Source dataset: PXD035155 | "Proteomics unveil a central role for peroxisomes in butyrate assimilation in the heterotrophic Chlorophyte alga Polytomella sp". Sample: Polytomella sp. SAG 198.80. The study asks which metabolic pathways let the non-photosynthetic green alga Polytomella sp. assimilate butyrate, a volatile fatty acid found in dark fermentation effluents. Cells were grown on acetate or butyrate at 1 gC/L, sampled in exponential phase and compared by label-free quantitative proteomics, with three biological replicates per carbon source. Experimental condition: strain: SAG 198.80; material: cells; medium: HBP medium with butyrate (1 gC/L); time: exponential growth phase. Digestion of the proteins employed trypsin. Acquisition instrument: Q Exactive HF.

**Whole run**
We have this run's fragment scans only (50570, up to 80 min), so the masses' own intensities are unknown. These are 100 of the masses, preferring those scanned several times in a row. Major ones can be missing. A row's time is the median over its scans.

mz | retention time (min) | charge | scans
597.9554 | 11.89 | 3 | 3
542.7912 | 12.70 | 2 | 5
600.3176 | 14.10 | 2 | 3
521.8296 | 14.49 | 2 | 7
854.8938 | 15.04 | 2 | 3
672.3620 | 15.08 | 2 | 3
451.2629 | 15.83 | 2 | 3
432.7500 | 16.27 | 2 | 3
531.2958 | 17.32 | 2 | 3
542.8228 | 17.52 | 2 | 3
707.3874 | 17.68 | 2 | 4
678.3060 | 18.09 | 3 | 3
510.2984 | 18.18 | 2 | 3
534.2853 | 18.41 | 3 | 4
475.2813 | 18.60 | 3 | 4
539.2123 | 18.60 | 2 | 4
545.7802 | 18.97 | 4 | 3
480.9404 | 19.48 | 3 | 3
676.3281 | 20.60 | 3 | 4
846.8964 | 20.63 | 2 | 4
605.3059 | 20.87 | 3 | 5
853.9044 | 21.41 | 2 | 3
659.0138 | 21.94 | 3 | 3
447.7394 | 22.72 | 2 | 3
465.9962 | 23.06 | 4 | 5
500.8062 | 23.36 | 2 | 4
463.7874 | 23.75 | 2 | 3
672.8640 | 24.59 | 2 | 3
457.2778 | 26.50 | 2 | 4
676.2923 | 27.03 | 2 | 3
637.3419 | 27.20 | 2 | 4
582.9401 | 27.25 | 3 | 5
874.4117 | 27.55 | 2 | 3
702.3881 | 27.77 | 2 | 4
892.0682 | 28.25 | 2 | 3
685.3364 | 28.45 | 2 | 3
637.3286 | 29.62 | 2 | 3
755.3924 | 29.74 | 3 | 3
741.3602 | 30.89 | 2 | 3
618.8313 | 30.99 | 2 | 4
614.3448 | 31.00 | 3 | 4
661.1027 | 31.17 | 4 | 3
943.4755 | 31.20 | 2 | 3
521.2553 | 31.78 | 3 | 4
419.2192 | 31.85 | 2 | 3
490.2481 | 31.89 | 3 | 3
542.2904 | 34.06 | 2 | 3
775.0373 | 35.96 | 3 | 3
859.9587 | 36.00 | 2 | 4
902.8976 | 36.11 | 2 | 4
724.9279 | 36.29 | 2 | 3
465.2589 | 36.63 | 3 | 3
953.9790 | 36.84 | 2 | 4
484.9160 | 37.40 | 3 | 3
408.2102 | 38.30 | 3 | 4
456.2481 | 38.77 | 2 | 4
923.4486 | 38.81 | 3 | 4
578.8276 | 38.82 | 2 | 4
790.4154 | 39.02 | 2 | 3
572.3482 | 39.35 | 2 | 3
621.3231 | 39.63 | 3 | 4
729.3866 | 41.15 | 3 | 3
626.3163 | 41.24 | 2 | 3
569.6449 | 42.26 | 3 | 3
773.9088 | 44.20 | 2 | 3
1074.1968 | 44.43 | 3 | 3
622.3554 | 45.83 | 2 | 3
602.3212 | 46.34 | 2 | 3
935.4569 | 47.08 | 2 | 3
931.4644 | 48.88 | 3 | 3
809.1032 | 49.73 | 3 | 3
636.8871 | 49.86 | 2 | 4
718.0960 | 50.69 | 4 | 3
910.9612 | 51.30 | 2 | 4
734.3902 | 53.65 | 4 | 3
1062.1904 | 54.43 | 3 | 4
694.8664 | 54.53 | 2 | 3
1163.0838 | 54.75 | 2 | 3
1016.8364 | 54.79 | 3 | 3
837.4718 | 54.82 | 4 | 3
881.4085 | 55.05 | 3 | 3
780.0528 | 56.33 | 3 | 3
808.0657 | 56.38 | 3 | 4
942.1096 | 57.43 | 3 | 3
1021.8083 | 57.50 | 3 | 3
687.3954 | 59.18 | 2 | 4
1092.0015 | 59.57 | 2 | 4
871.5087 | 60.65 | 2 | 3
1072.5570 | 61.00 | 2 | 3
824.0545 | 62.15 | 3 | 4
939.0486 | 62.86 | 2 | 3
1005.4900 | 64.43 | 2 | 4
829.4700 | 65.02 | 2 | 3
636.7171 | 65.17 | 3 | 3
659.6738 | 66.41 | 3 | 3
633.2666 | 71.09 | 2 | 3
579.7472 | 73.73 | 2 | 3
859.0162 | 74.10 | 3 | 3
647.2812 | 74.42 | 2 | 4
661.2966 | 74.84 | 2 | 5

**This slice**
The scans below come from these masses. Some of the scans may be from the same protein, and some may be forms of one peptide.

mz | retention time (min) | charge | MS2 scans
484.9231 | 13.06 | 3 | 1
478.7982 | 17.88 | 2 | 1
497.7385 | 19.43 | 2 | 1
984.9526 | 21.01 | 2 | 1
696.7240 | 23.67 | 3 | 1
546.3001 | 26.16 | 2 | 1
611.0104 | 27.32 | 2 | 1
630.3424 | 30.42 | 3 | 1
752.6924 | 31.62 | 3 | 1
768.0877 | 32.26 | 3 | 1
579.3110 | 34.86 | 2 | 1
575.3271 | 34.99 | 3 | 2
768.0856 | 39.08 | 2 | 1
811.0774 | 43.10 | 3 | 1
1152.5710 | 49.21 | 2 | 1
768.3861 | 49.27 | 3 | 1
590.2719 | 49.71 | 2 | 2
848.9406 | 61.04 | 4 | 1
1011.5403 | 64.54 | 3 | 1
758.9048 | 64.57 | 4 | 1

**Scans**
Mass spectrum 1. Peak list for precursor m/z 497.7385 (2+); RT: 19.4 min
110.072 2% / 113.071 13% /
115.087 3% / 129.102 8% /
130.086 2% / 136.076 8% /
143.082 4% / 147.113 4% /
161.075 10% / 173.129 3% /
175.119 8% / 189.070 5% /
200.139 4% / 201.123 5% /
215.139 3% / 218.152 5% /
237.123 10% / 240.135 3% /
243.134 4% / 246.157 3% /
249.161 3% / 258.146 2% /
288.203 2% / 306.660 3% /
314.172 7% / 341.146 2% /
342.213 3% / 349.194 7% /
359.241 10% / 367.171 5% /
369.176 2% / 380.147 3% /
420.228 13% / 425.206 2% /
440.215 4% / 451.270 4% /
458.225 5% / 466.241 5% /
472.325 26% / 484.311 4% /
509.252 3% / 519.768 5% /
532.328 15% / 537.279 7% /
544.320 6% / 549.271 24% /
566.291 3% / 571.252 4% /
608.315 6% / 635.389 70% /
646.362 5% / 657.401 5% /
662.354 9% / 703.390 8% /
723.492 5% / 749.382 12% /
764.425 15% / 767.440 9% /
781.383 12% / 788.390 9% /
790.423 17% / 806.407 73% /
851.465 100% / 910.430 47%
Fragment annotation:
147.113 y1
218.152 y2
349.194 y3
420.228 y4
549.271 y5
662.354 y6
749.382 y7
806.407 y8
189.070 b2
129.102 y1-H2O
130.086 y1-NH3
200.139 y2-H2O
201.123 y2-NH3
788.390 y8-H2O
161.075 a2
240.135 GSL-H2O internal
258.146 GSL internal
314.172 LEA internal
Proposed peptide: GMGSLEAMAK
Assignment confidence: high, 99%

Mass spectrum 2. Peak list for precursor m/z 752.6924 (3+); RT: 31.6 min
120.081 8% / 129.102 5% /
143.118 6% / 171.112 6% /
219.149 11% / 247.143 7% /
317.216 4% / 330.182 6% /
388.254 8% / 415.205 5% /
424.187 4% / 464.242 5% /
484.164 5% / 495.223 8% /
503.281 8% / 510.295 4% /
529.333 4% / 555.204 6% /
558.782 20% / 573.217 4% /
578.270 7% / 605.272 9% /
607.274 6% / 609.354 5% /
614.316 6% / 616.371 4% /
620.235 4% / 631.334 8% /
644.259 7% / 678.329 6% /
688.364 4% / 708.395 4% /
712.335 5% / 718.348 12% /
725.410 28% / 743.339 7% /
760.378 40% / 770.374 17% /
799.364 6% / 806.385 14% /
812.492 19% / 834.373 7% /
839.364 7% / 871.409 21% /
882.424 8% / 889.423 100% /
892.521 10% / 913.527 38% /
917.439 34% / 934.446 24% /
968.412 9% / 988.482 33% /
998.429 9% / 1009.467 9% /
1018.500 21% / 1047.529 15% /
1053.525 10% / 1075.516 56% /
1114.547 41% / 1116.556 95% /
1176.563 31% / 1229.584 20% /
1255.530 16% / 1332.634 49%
Fragment annotation:
317.216 y3
388.254 y4
503.281 y5
631.334 y6
760.378 y7
889.423 y8
988.482 y9
1075.516 y10
1176.563 y11
247.143 b2
1009.467 b9
129.102 y1-H2O
614.316 y6-NH3
743.339 y7-NH3
871.409 y8-H2O
1229.584 y12-H2O
839.364 y16-NH3(2+)
330.182 b3-H2O
219.149 a2
120.081 immonium F
Proposed peptide: VFTLTDC[+57.0215]TAATSVEEQDAAVK
Assignment confidence: high, 99%

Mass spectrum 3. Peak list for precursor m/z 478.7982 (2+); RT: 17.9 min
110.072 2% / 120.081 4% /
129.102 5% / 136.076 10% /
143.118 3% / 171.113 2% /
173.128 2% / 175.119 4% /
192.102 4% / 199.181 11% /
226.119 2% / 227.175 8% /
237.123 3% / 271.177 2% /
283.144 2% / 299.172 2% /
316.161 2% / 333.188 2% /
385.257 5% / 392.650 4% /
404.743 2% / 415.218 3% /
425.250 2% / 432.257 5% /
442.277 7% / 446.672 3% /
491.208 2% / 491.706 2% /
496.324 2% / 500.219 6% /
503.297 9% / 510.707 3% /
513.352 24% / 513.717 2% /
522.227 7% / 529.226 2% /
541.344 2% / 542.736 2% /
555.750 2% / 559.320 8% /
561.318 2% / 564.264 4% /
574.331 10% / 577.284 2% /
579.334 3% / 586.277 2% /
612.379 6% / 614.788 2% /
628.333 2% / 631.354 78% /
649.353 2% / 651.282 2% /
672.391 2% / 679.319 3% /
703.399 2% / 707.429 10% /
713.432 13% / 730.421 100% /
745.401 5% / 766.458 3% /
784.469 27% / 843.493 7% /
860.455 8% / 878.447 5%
Fragment annotation:
175.119 y1
333.188 y3
432.257 y4
503.297 y5
574.331 y6
631.354 y7
730.421 y8
227.175 b2
316.161 y3-NH3
199.181 a2
143.118 AV-CO internal
171.113 AV internal
299.172 VGAA internal
Proposed peptide: LLVGAAVGTR
Assignment confidence: high, 99%

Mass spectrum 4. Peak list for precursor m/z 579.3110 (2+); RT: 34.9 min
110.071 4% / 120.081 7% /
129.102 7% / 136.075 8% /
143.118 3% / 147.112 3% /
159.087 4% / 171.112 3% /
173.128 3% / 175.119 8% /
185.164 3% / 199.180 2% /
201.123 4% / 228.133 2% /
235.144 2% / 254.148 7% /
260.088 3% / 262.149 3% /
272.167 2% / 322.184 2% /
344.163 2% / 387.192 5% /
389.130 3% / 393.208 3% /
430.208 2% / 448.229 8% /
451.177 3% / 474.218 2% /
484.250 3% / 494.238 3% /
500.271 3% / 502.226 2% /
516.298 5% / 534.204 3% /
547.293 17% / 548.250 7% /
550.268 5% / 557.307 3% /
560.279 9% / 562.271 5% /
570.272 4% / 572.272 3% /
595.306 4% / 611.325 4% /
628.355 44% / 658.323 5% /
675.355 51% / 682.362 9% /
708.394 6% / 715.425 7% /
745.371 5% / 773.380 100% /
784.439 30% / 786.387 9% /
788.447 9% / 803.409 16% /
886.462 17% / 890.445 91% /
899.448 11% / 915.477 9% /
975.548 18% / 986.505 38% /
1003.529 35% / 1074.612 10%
Fragment annotation:
175.119 y1
272.167 y2
516.298 y4
387.192 y6(2+)
500.271 y8(2+)
773.380 b7
886.462 b8
254.148 b3-H2O
745.371 a7
389.130 PC[+57.0215]M internal
Proposed peptide: GTILPC[+57.0215]MLPR
Assignment confidence: high, 98%

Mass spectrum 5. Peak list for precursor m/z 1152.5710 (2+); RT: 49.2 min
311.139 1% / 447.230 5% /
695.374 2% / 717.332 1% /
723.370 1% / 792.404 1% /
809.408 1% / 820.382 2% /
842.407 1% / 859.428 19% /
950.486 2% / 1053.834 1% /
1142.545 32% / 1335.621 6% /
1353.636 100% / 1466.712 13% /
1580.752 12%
Fragment annotation:
447.230 y4
859.428 y8
1142.545 y11
1353.636 y13
1466.712 y14
1580.752 y15
311.139 b2
723.370 b6
950.486 b8
842.407 y8-NH3
1335.621 y13-H2O
820.382 b7-NH3
695.374 a6
Proposed peptide: YFLEGLNLPNPGEPSLDSQGR as its M+1 isotope
Assignment confidence: fairly high, 90%

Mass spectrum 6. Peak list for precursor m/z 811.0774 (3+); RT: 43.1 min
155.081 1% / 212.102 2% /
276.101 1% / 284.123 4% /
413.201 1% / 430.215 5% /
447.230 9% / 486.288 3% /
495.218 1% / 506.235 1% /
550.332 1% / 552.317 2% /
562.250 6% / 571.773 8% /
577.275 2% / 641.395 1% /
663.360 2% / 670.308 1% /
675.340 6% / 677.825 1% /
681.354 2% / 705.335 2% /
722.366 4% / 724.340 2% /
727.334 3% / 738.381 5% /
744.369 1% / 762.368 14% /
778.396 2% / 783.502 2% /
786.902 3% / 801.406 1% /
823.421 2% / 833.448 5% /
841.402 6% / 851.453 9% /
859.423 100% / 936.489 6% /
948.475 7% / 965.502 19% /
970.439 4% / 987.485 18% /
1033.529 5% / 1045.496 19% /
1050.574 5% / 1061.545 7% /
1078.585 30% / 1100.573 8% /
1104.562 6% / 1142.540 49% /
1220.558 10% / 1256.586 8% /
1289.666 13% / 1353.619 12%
Fragment annotation:
447.230 y4
562.250 y5
675.340 y6
762.368 y7
859.423 y8
430.215 y8(2+)
1045.496 y10
1142.540 y11
571.773 y11(2+)
1256.586 y12
1353.619 y13
552.317 b4
681.354 b5
738.381 b6
851.453 b7
965.502 b8
1078.585 b9
1289.666 b11
786.902 b14(2+)
744.369 y7-H2O
841.402 y8-H2O
1061.545 y20-H2O(2+)
663.360 b5-H2O
833.448 b7-H2O
948.475 b8-NH3
778.396 b14-NH3(2+)
155.081 PG internal
212.102 PN internal
284.123 PGE internal
413.201 PSLD internal
495.218 PNPGE internal
Proposed peptide: KYFLEGLNLPNPGEPSLDSQGR
Assignment confidence: high, 99%

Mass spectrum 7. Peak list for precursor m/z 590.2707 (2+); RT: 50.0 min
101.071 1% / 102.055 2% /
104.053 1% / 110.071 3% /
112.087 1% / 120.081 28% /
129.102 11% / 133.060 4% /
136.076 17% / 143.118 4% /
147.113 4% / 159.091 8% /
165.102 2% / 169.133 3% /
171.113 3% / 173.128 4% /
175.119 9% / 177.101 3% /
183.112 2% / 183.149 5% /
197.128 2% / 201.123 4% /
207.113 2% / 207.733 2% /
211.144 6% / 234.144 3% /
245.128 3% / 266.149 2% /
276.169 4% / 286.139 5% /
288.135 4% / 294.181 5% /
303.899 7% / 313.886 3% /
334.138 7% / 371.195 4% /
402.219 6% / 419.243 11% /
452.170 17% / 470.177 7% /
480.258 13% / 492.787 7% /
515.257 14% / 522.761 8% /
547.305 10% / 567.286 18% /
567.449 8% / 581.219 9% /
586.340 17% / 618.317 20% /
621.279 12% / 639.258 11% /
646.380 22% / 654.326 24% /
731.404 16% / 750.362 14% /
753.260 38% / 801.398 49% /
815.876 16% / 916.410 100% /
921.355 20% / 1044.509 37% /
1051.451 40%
Fragment annotation: none
Proposed peptide: no reliable match

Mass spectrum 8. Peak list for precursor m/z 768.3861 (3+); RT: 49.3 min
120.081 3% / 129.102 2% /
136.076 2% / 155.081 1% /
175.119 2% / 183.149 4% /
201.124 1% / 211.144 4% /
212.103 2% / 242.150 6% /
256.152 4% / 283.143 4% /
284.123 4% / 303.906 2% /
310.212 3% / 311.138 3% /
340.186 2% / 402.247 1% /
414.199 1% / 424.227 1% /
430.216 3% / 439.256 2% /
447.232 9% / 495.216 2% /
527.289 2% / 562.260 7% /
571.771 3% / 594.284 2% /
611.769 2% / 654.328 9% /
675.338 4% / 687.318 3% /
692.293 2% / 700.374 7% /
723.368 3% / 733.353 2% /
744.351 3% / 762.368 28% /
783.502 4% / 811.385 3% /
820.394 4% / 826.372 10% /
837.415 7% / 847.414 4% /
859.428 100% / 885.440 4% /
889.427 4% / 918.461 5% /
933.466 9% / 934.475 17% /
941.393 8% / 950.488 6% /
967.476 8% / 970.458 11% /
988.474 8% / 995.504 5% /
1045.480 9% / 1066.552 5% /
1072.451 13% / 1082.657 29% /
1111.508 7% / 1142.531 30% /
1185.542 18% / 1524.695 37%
Against scan 6, the neutral mass is about 128.07 Da lighter. The peaks in common include that scan's y5, y6, y7, y8, y8(2+), y10, y11 and y11(2+). Moved by the same mass: scan 6's b7 to 723.368 (b6 here), b8 to 837.415 (b7 here).
Fragment annotation:
175.119 y1
447.232 y4
562.260 y5
675.338 y6
762.368 y7
859.428 y8
430.216 y8(2+)
988.474 y9
1045.480 y10
1142.531 y11
571.771 y11(2+)
847.414 y16(2+)
311.138 b2
424.227 b3
723.368 b6
837.415 b7
950.488 b8
744.351 y7-H2O
970.458 y9-H2O
820.394 b7-NH3
933.466 b8-NH3
283.143 a2
155.081 PG internal
183.149 LP-CO internal
201.124 SL internal
211.144 LP internal
212.103 PN internal
284.123 PGE internal
414.199 EGLN internal
495.216 PNPGE internal
120.081 immonium F
136.076 immonium Y
Proposed peptide: YFLEGLNLPNPGEPSLDSQGR
Assignment confidence: fairly high, 90%

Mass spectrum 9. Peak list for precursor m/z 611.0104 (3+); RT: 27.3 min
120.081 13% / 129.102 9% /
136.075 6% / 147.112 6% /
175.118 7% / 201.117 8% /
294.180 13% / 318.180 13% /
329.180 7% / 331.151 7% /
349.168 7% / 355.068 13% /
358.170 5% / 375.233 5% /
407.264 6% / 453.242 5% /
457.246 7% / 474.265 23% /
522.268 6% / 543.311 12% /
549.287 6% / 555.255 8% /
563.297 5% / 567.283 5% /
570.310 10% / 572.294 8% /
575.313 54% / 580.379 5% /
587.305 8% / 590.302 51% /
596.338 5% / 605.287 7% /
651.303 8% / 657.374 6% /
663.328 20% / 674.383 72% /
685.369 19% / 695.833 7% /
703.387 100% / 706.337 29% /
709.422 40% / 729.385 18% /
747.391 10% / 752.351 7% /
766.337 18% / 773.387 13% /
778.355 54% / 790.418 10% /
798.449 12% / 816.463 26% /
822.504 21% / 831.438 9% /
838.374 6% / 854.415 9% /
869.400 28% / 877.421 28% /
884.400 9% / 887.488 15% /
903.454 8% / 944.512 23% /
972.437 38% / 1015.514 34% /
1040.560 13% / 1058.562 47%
Fragment annotation:
147.112 y1
474.265 y5
575.313 y6
674.383 y7
887.488 y9
944.512 y10
590.302 b5
703.387 b6
816.463 b7
1058.562 b10
129.102 y1-H2O
329.180 y3-NH3
457.246 y5-NH3
331.151 b3-H2O
572.294 b5-H2O
685.369 b6-H2O
798.449 b7-H2O
1040.560 b10-H2O
570.310 b11-H2O(2+)
358.170 TGAQ internal
453.242 PNLQ internal
Proposed peptide: HPNLQIIAGNVVTGAQAK
Assignment confidence: high, 99%

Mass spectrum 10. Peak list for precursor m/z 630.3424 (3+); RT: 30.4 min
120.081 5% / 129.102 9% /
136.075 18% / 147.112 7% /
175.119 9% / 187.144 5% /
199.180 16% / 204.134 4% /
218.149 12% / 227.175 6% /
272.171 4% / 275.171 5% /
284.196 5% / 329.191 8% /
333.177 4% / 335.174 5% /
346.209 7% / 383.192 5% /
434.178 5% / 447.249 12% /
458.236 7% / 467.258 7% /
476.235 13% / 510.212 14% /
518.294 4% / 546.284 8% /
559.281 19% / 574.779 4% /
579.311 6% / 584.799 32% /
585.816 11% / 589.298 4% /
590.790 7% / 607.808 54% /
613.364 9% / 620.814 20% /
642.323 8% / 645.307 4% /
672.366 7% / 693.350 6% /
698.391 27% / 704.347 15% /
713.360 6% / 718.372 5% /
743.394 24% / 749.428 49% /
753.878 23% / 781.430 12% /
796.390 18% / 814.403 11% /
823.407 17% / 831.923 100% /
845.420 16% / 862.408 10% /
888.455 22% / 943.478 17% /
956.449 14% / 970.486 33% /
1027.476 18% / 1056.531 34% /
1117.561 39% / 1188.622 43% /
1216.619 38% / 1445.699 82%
Fragment annotation:
147.112 y1
218.149 y2
333.177 y3
546.284 y5
693.350 y6
704.347 y12(2+)
753.878 y13(2+)
831.923 y15(2+)
888.455 y16(2+)
227.175 b2
284.196 b3
672.366 b12(2+)
129.102 y1-H2O
645.307 y11-NH3(2+)
823.407 y15-NH3(2+)
199.180 a2
120.081 immonium F
Proposed peptide: LLGVVTNRDVEFVNDAK
Assignment confidence: high, 99%

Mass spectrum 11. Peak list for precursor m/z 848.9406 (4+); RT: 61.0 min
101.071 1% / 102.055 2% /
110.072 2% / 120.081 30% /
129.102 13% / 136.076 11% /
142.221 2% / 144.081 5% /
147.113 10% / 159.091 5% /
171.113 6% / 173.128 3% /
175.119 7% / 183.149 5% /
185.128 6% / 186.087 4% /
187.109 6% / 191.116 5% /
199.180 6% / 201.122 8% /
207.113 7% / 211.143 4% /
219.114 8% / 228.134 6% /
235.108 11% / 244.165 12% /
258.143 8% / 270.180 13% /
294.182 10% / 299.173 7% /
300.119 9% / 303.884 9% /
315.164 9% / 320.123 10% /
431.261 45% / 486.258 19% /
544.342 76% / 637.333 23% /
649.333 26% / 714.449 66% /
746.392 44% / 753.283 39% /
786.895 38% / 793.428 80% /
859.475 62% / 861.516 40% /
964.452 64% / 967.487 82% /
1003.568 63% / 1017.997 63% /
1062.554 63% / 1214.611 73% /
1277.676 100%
Fragment annotation:
147.113 y1
431.261 y4
544.342 y5
714.449 y7
861.516 y8
1277.676 y12
270.180 b3
793.428 b7
1003.568 b9
129.102 a2
171.113 GI internal
183.149 PI-CO internal
185.128 IA internal
186.087 AN internal
211.143 PI internal
258.143 KE internal
320.123 DFG internal
102.055 immonium E
110.072 immonium H
120.081 immonium F
136.076 immonium Y
Proposed peptide: GVLILHC[+57.0215]PITFTDDYKEIAETDFGILANVK
Assignment confidence: fairly high, 90%

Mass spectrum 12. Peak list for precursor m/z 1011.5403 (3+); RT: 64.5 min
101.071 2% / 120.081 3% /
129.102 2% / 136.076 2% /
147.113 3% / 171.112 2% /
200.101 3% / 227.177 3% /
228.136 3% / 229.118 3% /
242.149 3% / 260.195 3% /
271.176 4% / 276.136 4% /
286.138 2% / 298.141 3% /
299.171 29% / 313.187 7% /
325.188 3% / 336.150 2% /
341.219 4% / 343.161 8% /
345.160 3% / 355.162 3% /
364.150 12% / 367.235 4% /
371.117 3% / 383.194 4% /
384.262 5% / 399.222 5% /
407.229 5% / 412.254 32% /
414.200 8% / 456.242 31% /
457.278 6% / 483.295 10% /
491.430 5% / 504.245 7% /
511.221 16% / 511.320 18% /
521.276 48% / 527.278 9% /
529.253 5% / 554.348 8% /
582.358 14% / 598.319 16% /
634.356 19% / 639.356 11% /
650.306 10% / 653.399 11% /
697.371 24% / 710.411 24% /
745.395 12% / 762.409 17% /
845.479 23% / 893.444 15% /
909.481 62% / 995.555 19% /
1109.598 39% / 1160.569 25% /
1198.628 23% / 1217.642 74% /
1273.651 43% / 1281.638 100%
Fragment annotation:
147.113 y1
260.195 y2
407.229 y3
521.276 y4
634.356 y5
762.409 y6
909.481 y7
1109.598 y9
1281.638 y11
171.112 b2
299.171 b3
412.254 b4
511.320 b5
582.358 b6
653.399 b7
710.411 b8
995.555 b11
129.102 y1-H2O
457.278 y4-CH4SO
504.245 y4-NH3
745.395 y6-NH3
845.479 y7-CH4SO
1217.642 y11-CH4SO
271.176 a3
200.101 AQ internal
229.118 LD internal
242.149 QL internal
286.138 VDA internal
313.187 AQL internal
341.219 QLV internal
343.161 AGVD internal
399.222 VDAI internal
101.071 immonium Q
120.081 immonium F
Proposed peptide: VAQLVAAGVDAIILDSSQGDSLFQINM[+15.9949]IK
Assignment confidence: high, 99%

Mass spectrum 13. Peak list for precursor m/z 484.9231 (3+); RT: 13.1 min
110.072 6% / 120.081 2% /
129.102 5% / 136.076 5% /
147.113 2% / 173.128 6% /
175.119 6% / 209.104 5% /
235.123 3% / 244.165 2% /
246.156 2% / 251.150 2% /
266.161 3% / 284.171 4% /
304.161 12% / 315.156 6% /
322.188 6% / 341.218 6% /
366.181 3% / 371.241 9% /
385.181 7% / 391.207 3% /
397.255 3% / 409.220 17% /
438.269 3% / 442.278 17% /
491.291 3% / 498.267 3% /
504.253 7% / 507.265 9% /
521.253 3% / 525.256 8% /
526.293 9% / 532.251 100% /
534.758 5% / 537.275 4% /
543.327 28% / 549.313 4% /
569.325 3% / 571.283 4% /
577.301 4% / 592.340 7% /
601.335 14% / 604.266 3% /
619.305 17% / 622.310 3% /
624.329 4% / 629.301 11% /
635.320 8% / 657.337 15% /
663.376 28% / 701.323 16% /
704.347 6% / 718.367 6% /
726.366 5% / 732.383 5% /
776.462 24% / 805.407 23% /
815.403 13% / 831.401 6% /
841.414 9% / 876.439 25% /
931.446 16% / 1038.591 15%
Fragment annotation:
175.119 y1
304.161 y2
619.305 y5
718.367 y6
805.407 y7
876.439 y8
571.283 y11(2+)
577.301 b6
549.313 a6
110.072 immonium H
Proposed peptide: TPIAGHASVSLDER
Assignment confidence: fairly high, 85%

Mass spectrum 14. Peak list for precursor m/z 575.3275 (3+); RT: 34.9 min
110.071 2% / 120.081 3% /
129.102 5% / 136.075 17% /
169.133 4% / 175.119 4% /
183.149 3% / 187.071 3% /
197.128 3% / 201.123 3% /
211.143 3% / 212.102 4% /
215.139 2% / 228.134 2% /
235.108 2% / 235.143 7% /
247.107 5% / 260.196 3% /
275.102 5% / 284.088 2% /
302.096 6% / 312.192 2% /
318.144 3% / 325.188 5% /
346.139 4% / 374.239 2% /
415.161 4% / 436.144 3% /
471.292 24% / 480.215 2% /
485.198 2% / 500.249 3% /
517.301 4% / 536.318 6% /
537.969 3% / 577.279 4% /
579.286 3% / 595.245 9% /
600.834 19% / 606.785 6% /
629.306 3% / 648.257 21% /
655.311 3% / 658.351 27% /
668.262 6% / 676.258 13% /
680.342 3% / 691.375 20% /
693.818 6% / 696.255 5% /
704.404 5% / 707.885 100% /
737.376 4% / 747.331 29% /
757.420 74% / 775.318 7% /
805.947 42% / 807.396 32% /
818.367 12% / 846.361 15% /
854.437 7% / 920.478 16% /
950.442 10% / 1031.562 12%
Fragment annotation:
175.119 y1
517.301 y5
536.318 y10(2+)
600.834 y11(2+)
658.351 y12(2+)
707.885 y13(2+)
757.420 y14(2+)
805.947 y15(2+)
211.143 b2
183.149 a2
169.133 PV-CO internal
187.071 EG internal
197.128 PV internal
Proposed peptide: LPVVDEEGRLVGLATR
Assignment confidence: high, 99%

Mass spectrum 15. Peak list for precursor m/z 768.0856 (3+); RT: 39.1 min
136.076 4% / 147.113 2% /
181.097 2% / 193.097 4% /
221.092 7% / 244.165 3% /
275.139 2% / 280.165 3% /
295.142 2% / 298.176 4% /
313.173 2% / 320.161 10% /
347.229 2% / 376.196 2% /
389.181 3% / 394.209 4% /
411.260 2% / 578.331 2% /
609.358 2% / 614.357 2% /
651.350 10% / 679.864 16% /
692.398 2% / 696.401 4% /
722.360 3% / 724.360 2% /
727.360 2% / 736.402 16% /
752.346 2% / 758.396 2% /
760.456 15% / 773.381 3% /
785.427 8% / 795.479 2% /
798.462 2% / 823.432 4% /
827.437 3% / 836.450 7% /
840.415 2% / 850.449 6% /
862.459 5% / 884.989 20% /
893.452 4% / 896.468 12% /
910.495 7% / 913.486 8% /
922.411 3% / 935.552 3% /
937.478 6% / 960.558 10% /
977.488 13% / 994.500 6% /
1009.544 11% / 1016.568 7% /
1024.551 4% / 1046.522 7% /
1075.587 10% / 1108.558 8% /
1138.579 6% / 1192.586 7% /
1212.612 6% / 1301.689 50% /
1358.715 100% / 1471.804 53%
Fragment annotation:
147.113 y1
347.229 y3
760.456 y7
1075.587 y10
1301.689 y12
651.350 y12(2+)
1358.715 y13
679.864 y13(2+)
1471.804 y14
736.402 y14(2+)
884.989 y17(2+)
221.092 b2
320.161 b3
193.097 a2
280.165 PTV-H2O internal
298.176 PTV internal
411.260 PTVL internal
136.076 immonium Y
Proposed peptide: GYVVNPTVLGPEDTVGKLDSIK as its M+1 isotope
Assignment confidence: fairly high, 95%

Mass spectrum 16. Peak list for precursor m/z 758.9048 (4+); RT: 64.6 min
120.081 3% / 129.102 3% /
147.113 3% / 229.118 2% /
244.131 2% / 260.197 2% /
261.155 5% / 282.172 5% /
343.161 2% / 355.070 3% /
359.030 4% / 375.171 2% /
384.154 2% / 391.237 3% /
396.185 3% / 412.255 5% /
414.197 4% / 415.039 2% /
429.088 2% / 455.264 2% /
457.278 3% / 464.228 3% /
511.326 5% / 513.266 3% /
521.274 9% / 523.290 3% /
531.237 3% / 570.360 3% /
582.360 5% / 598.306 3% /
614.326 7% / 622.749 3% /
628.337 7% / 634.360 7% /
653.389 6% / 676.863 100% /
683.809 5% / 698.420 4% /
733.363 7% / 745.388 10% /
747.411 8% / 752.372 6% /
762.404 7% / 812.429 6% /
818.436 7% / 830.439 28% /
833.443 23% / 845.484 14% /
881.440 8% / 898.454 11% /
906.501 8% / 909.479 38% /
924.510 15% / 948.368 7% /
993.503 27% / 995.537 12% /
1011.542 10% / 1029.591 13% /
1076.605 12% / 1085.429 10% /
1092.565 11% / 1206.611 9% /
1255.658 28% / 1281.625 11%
The same neutral mass as scan 12, at another charge and at about the same time. Recurring here: that scan's b11, y1, y2, y4, y5, y6, y7 and y11.
Fragment annotation:
147.113 y1
260.197 y2
521.274 y4
634.360 y5
762.404 y6
909.479 y7
1281.625 y11
412.255 b4
511.326 b5
582.360 b6
653.389 b7
924.510 b10
995.537 b11
129.102 y1-H2O
457.278 y4-CH4SO
570.360 y5-CH4SO
698.420 y6-CH4SO
745.388 y6-NH3
845.484 y7-CH4SO
1092.565 y9-NH3
1206.611 y10-H2O
906.501 b10-H2O
343.161 AGVD internal
375.171 INM[+15.9949] internal
120.081 immonium F
Proposed peptide: VAQLVAAGVDAIILDSSQGDSLFQINM[+15.9949]IK
Assignment confidence: fairly high, 90%

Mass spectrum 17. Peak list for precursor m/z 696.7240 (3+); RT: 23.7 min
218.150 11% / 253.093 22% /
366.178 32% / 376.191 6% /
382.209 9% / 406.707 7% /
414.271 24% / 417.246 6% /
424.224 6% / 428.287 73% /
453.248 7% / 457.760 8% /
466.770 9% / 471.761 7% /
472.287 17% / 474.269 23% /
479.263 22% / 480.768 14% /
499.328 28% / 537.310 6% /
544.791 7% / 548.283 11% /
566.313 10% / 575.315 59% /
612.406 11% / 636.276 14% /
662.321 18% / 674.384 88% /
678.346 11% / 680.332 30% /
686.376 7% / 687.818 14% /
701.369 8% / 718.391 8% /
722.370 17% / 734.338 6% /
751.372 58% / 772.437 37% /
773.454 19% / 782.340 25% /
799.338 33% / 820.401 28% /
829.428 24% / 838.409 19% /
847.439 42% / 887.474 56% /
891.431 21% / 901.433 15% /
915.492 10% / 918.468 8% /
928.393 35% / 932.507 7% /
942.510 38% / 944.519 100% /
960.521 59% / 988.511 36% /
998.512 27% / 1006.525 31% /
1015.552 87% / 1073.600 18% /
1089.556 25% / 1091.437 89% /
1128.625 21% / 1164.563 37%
Relative to scan 9, the neutral mass is about 257.14 Da heavier. Shared peaks include that scan's y5, y6, y7 and y10. Moved by the same mass: scan 9's b5 to 847.439 (b7 here), b6 to 960.521 (b8 here), b7 to 1073.600 (b9 here).
Fragment annotation:
218.150 y2
417.246 y4
474.269 y5
575.315 y6
674.384 y7
773.454 y8
944.519 y10
1015.552 y11
1128.625 y12
847.439 b7
424.224 b7(2+)
960.521 b8
480.768 b8(2+)
1073.600 b9
537.310 b9(2+)
701.369 b6-H2O
829.428 b7-H2O
942.510 b8-H2O
471.761 b8-H2O(2+)
453.248 PNLQ internal
Proposed peptide: EKHPNLQIIAGNVVTGAQAK
Assignment confidence: high, 99%

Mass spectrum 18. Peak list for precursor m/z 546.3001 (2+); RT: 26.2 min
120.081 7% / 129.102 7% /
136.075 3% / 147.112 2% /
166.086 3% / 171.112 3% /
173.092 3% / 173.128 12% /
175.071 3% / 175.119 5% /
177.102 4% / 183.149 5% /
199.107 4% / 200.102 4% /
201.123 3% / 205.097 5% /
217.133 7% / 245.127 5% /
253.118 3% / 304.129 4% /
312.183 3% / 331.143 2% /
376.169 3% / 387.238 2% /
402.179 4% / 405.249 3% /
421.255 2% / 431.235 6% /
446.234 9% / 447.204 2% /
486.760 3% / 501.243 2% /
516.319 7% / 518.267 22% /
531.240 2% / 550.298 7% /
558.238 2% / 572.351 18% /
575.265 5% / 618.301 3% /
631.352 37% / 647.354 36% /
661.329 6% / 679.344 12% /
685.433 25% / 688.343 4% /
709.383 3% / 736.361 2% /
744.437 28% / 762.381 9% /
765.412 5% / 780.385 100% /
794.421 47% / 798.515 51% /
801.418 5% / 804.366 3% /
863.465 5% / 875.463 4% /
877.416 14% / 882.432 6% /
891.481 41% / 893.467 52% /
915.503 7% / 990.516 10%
Fragment annotation:
147.112 y1
516.319 y5
647.354 y6
794.421 y7
891.481 y8
201.123 b2
129.102 y1-H2O
173.128 a2
331.143 MAQ internal
376.169 PFM internal
402.179 MAQA internal
447.204 PFMA internal
575.265 PFMAQ internal
120.081 immonium F
Proposed peptide: TVPFMAQAVK
Assignment confidence: high, 99%

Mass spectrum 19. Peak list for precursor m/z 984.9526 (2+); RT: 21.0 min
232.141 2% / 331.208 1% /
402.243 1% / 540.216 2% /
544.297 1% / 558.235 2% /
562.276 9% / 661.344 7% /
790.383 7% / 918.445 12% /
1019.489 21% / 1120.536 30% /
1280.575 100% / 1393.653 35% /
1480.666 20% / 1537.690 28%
Fragment annotation:
232.141 y2
331.208 y3
402.243 y4
562.276 y5
661.344 y6
790.383 y7
918.445 y8
1019.489 y9
1120.536 y10
1280.575 y11
1393.653 y12
1480.666 y13
1537.690 y14
558.235 b7-H2O
Proposed peptide: VGMGSGSIC[+57.0215]TTQEVC[+57.0215]AVGR
Assignment confidence: high, 99%

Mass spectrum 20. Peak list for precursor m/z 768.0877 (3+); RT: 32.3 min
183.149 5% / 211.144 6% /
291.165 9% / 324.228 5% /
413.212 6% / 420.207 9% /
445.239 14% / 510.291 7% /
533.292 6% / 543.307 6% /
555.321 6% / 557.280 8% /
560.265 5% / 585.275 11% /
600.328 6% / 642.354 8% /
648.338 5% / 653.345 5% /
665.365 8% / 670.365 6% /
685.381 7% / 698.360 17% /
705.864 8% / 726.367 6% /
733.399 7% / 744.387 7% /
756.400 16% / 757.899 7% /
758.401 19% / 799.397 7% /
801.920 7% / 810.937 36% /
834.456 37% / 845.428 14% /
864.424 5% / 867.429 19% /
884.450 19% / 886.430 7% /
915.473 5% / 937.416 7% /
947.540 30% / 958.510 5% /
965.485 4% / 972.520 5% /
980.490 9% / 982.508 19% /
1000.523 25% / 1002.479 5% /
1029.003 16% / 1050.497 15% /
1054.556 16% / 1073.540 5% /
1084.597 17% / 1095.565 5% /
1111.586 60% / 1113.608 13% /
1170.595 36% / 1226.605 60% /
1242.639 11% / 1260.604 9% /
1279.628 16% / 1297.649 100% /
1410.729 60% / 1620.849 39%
Fragment annotation:
555.321 y5
642.354 y6
756.400 y7
884.450 y8
1054.556 y10
1111.586 y11
1226.605 y12
1297.649 y13
1410.729 y14
705.864 y14(2+)
1620.849 y16
810.937 y16(2+)
413.212 b4
867.429 y8-NH3
1279.628 y13-H2O
801.920 y16-H2O(2+)
665.365 b7-NH3
183.149 PI-CO internal
211.144 PI internal
324.228 PII internal
510.291 PIIAD internal
Proposed peptide: VANQLGVPIIADGGIQNSGHITK
Assignment confidence: high, 99%

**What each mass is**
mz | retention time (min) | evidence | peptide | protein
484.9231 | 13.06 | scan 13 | TPIAGHASVSLDER | hydroxymethylbilane synthase (A0A7S0UVE4)
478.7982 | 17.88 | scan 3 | LLVGAAVGTR | Inosine-5'-monophosphate dehydrogenase (A0A7S0UKQ8)
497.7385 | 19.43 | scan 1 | GMGSLEAMAK | Inosine-5'-monophosphate dehydrogenase (A0A7S0UKQ8)
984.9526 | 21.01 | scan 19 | VGMGSGSIC[+57.0215]TTQEVC[+57.0215]AVGR | Inosine-5'-monophosphate dehydrogenase (A0A7S0UKQ8)
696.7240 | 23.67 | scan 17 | EKHPNLQIIAGNVVTGAQAK | Inosine-5'-monophosphate dehydrogenase (A0A7S0UKQ8)
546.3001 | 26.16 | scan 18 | TVPFMAQAVK | Inosine-5'-monophosphate dehydrogenase (A0A7S0UKQ8)
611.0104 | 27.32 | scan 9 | HPNLQIIAGNVVTGAQAK | Inosine-5'-monophosphate dehydrogenase (A0A7S0UKQ8)
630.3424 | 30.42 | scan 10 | LLGVVTNRDVEFVNDAK | Inosine-5'-monophosphate dehydrogenase (A0A7S0UKQ8)
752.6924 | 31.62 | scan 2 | VFTLTDC[+57.0215]TAATSVEEQDAAVK | Isochorismatase-like domain-containing protein (A0A7S0VCW5)
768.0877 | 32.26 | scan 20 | VANQLGVPIIADGGIQNSGHITK | Inosine-5'-monophosphate dehydrogenase (A0A7S0UKQ8)
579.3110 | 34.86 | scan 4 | GTILPC[+57.0215]MLPR | hydroxymethylbilane synthase (A0A7S0UVE4)
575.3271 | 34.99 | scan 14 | LPVVDEEGRLVGLATR | Inosine-5'-monophosphate dehydrogenase (A0A7S0UKQ8)
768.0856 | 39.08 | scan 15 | GYVVNPTVLGPEDTVGKLDSIK as its M+1 isotope | Inosine-5'-monophosphate dehydrogenase (A0A7S0UKQ8)
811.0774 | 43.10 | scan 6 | KYFLEGLNLPNPGEPSLDSQGR | Inosine-5'-monophosphate dehydrogenase (A0A7S0UKQ8)
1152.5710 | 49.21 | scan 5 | YFLEGLNLPNPGEPSLDSQGR as its M+1 isotope | Inosine-5'-monophosphate dehydrogenase (A0A7S0UKQ8)
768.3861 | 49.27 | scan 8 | YFLEGLNLPNPGEPSLDSQGR | Inosine-5'-monophosphate dehydrogenase (A0A7S0UKQ8)
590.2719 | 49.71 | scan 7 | unlabelled | -
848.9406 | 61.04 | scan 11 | GVLILHC[+57.0215]PITFTDDYKEIAETDFGILANVK | Isochorismatase-like domain-containing protein (A0A7S0VCW5)
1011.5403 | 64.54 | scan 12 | VAQLVAAGVDAIILDSSQGDSLFQINM[+15.9949]IK | Inosine-5'-monophosphate dehydrogenase (A0A7S0UKQ8)
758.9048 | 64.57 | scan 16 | VAQLVAAGVDAIILDSSQGDSLFQINM[+15.9949]IK | Inosine-5'-monophosphate dehydrogenase (A0A7S0UKQ8)

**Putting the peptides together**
- Scans 1, 3, 5, 6, 8, 9, 10, 12, 14, 15, 16, 17, 18, 19 and 20: 13 peptides of Inosine-5'-monophosphate dehydrogenase (PPAR00522_LOCUS1861, A0A7S0UKQ8, Polytomella parva). These scans cover residues 106-127, 147-163, 198-245, 252-280, 284-303, 315-333, 345-367, 405-414 and 446-455 of its 504 residues.
- Scans 2 and 11: 2 peptides of Isochorismatase-like domain-containing protein (PPAR00522_LOCUS14767, A0A7S0VCW5, Polytomella parva). These scans cover residues 52-81 and 159-179 of its 199 residues.
- Scans 4 and 13: 2 peptides of hydroxymethylbilane synthase (PPAR00522_LOCUS5837, A0A7S0UVE4, Polytomella parva). These scans cover residues 141-150 and 293-306 of its 365 residues.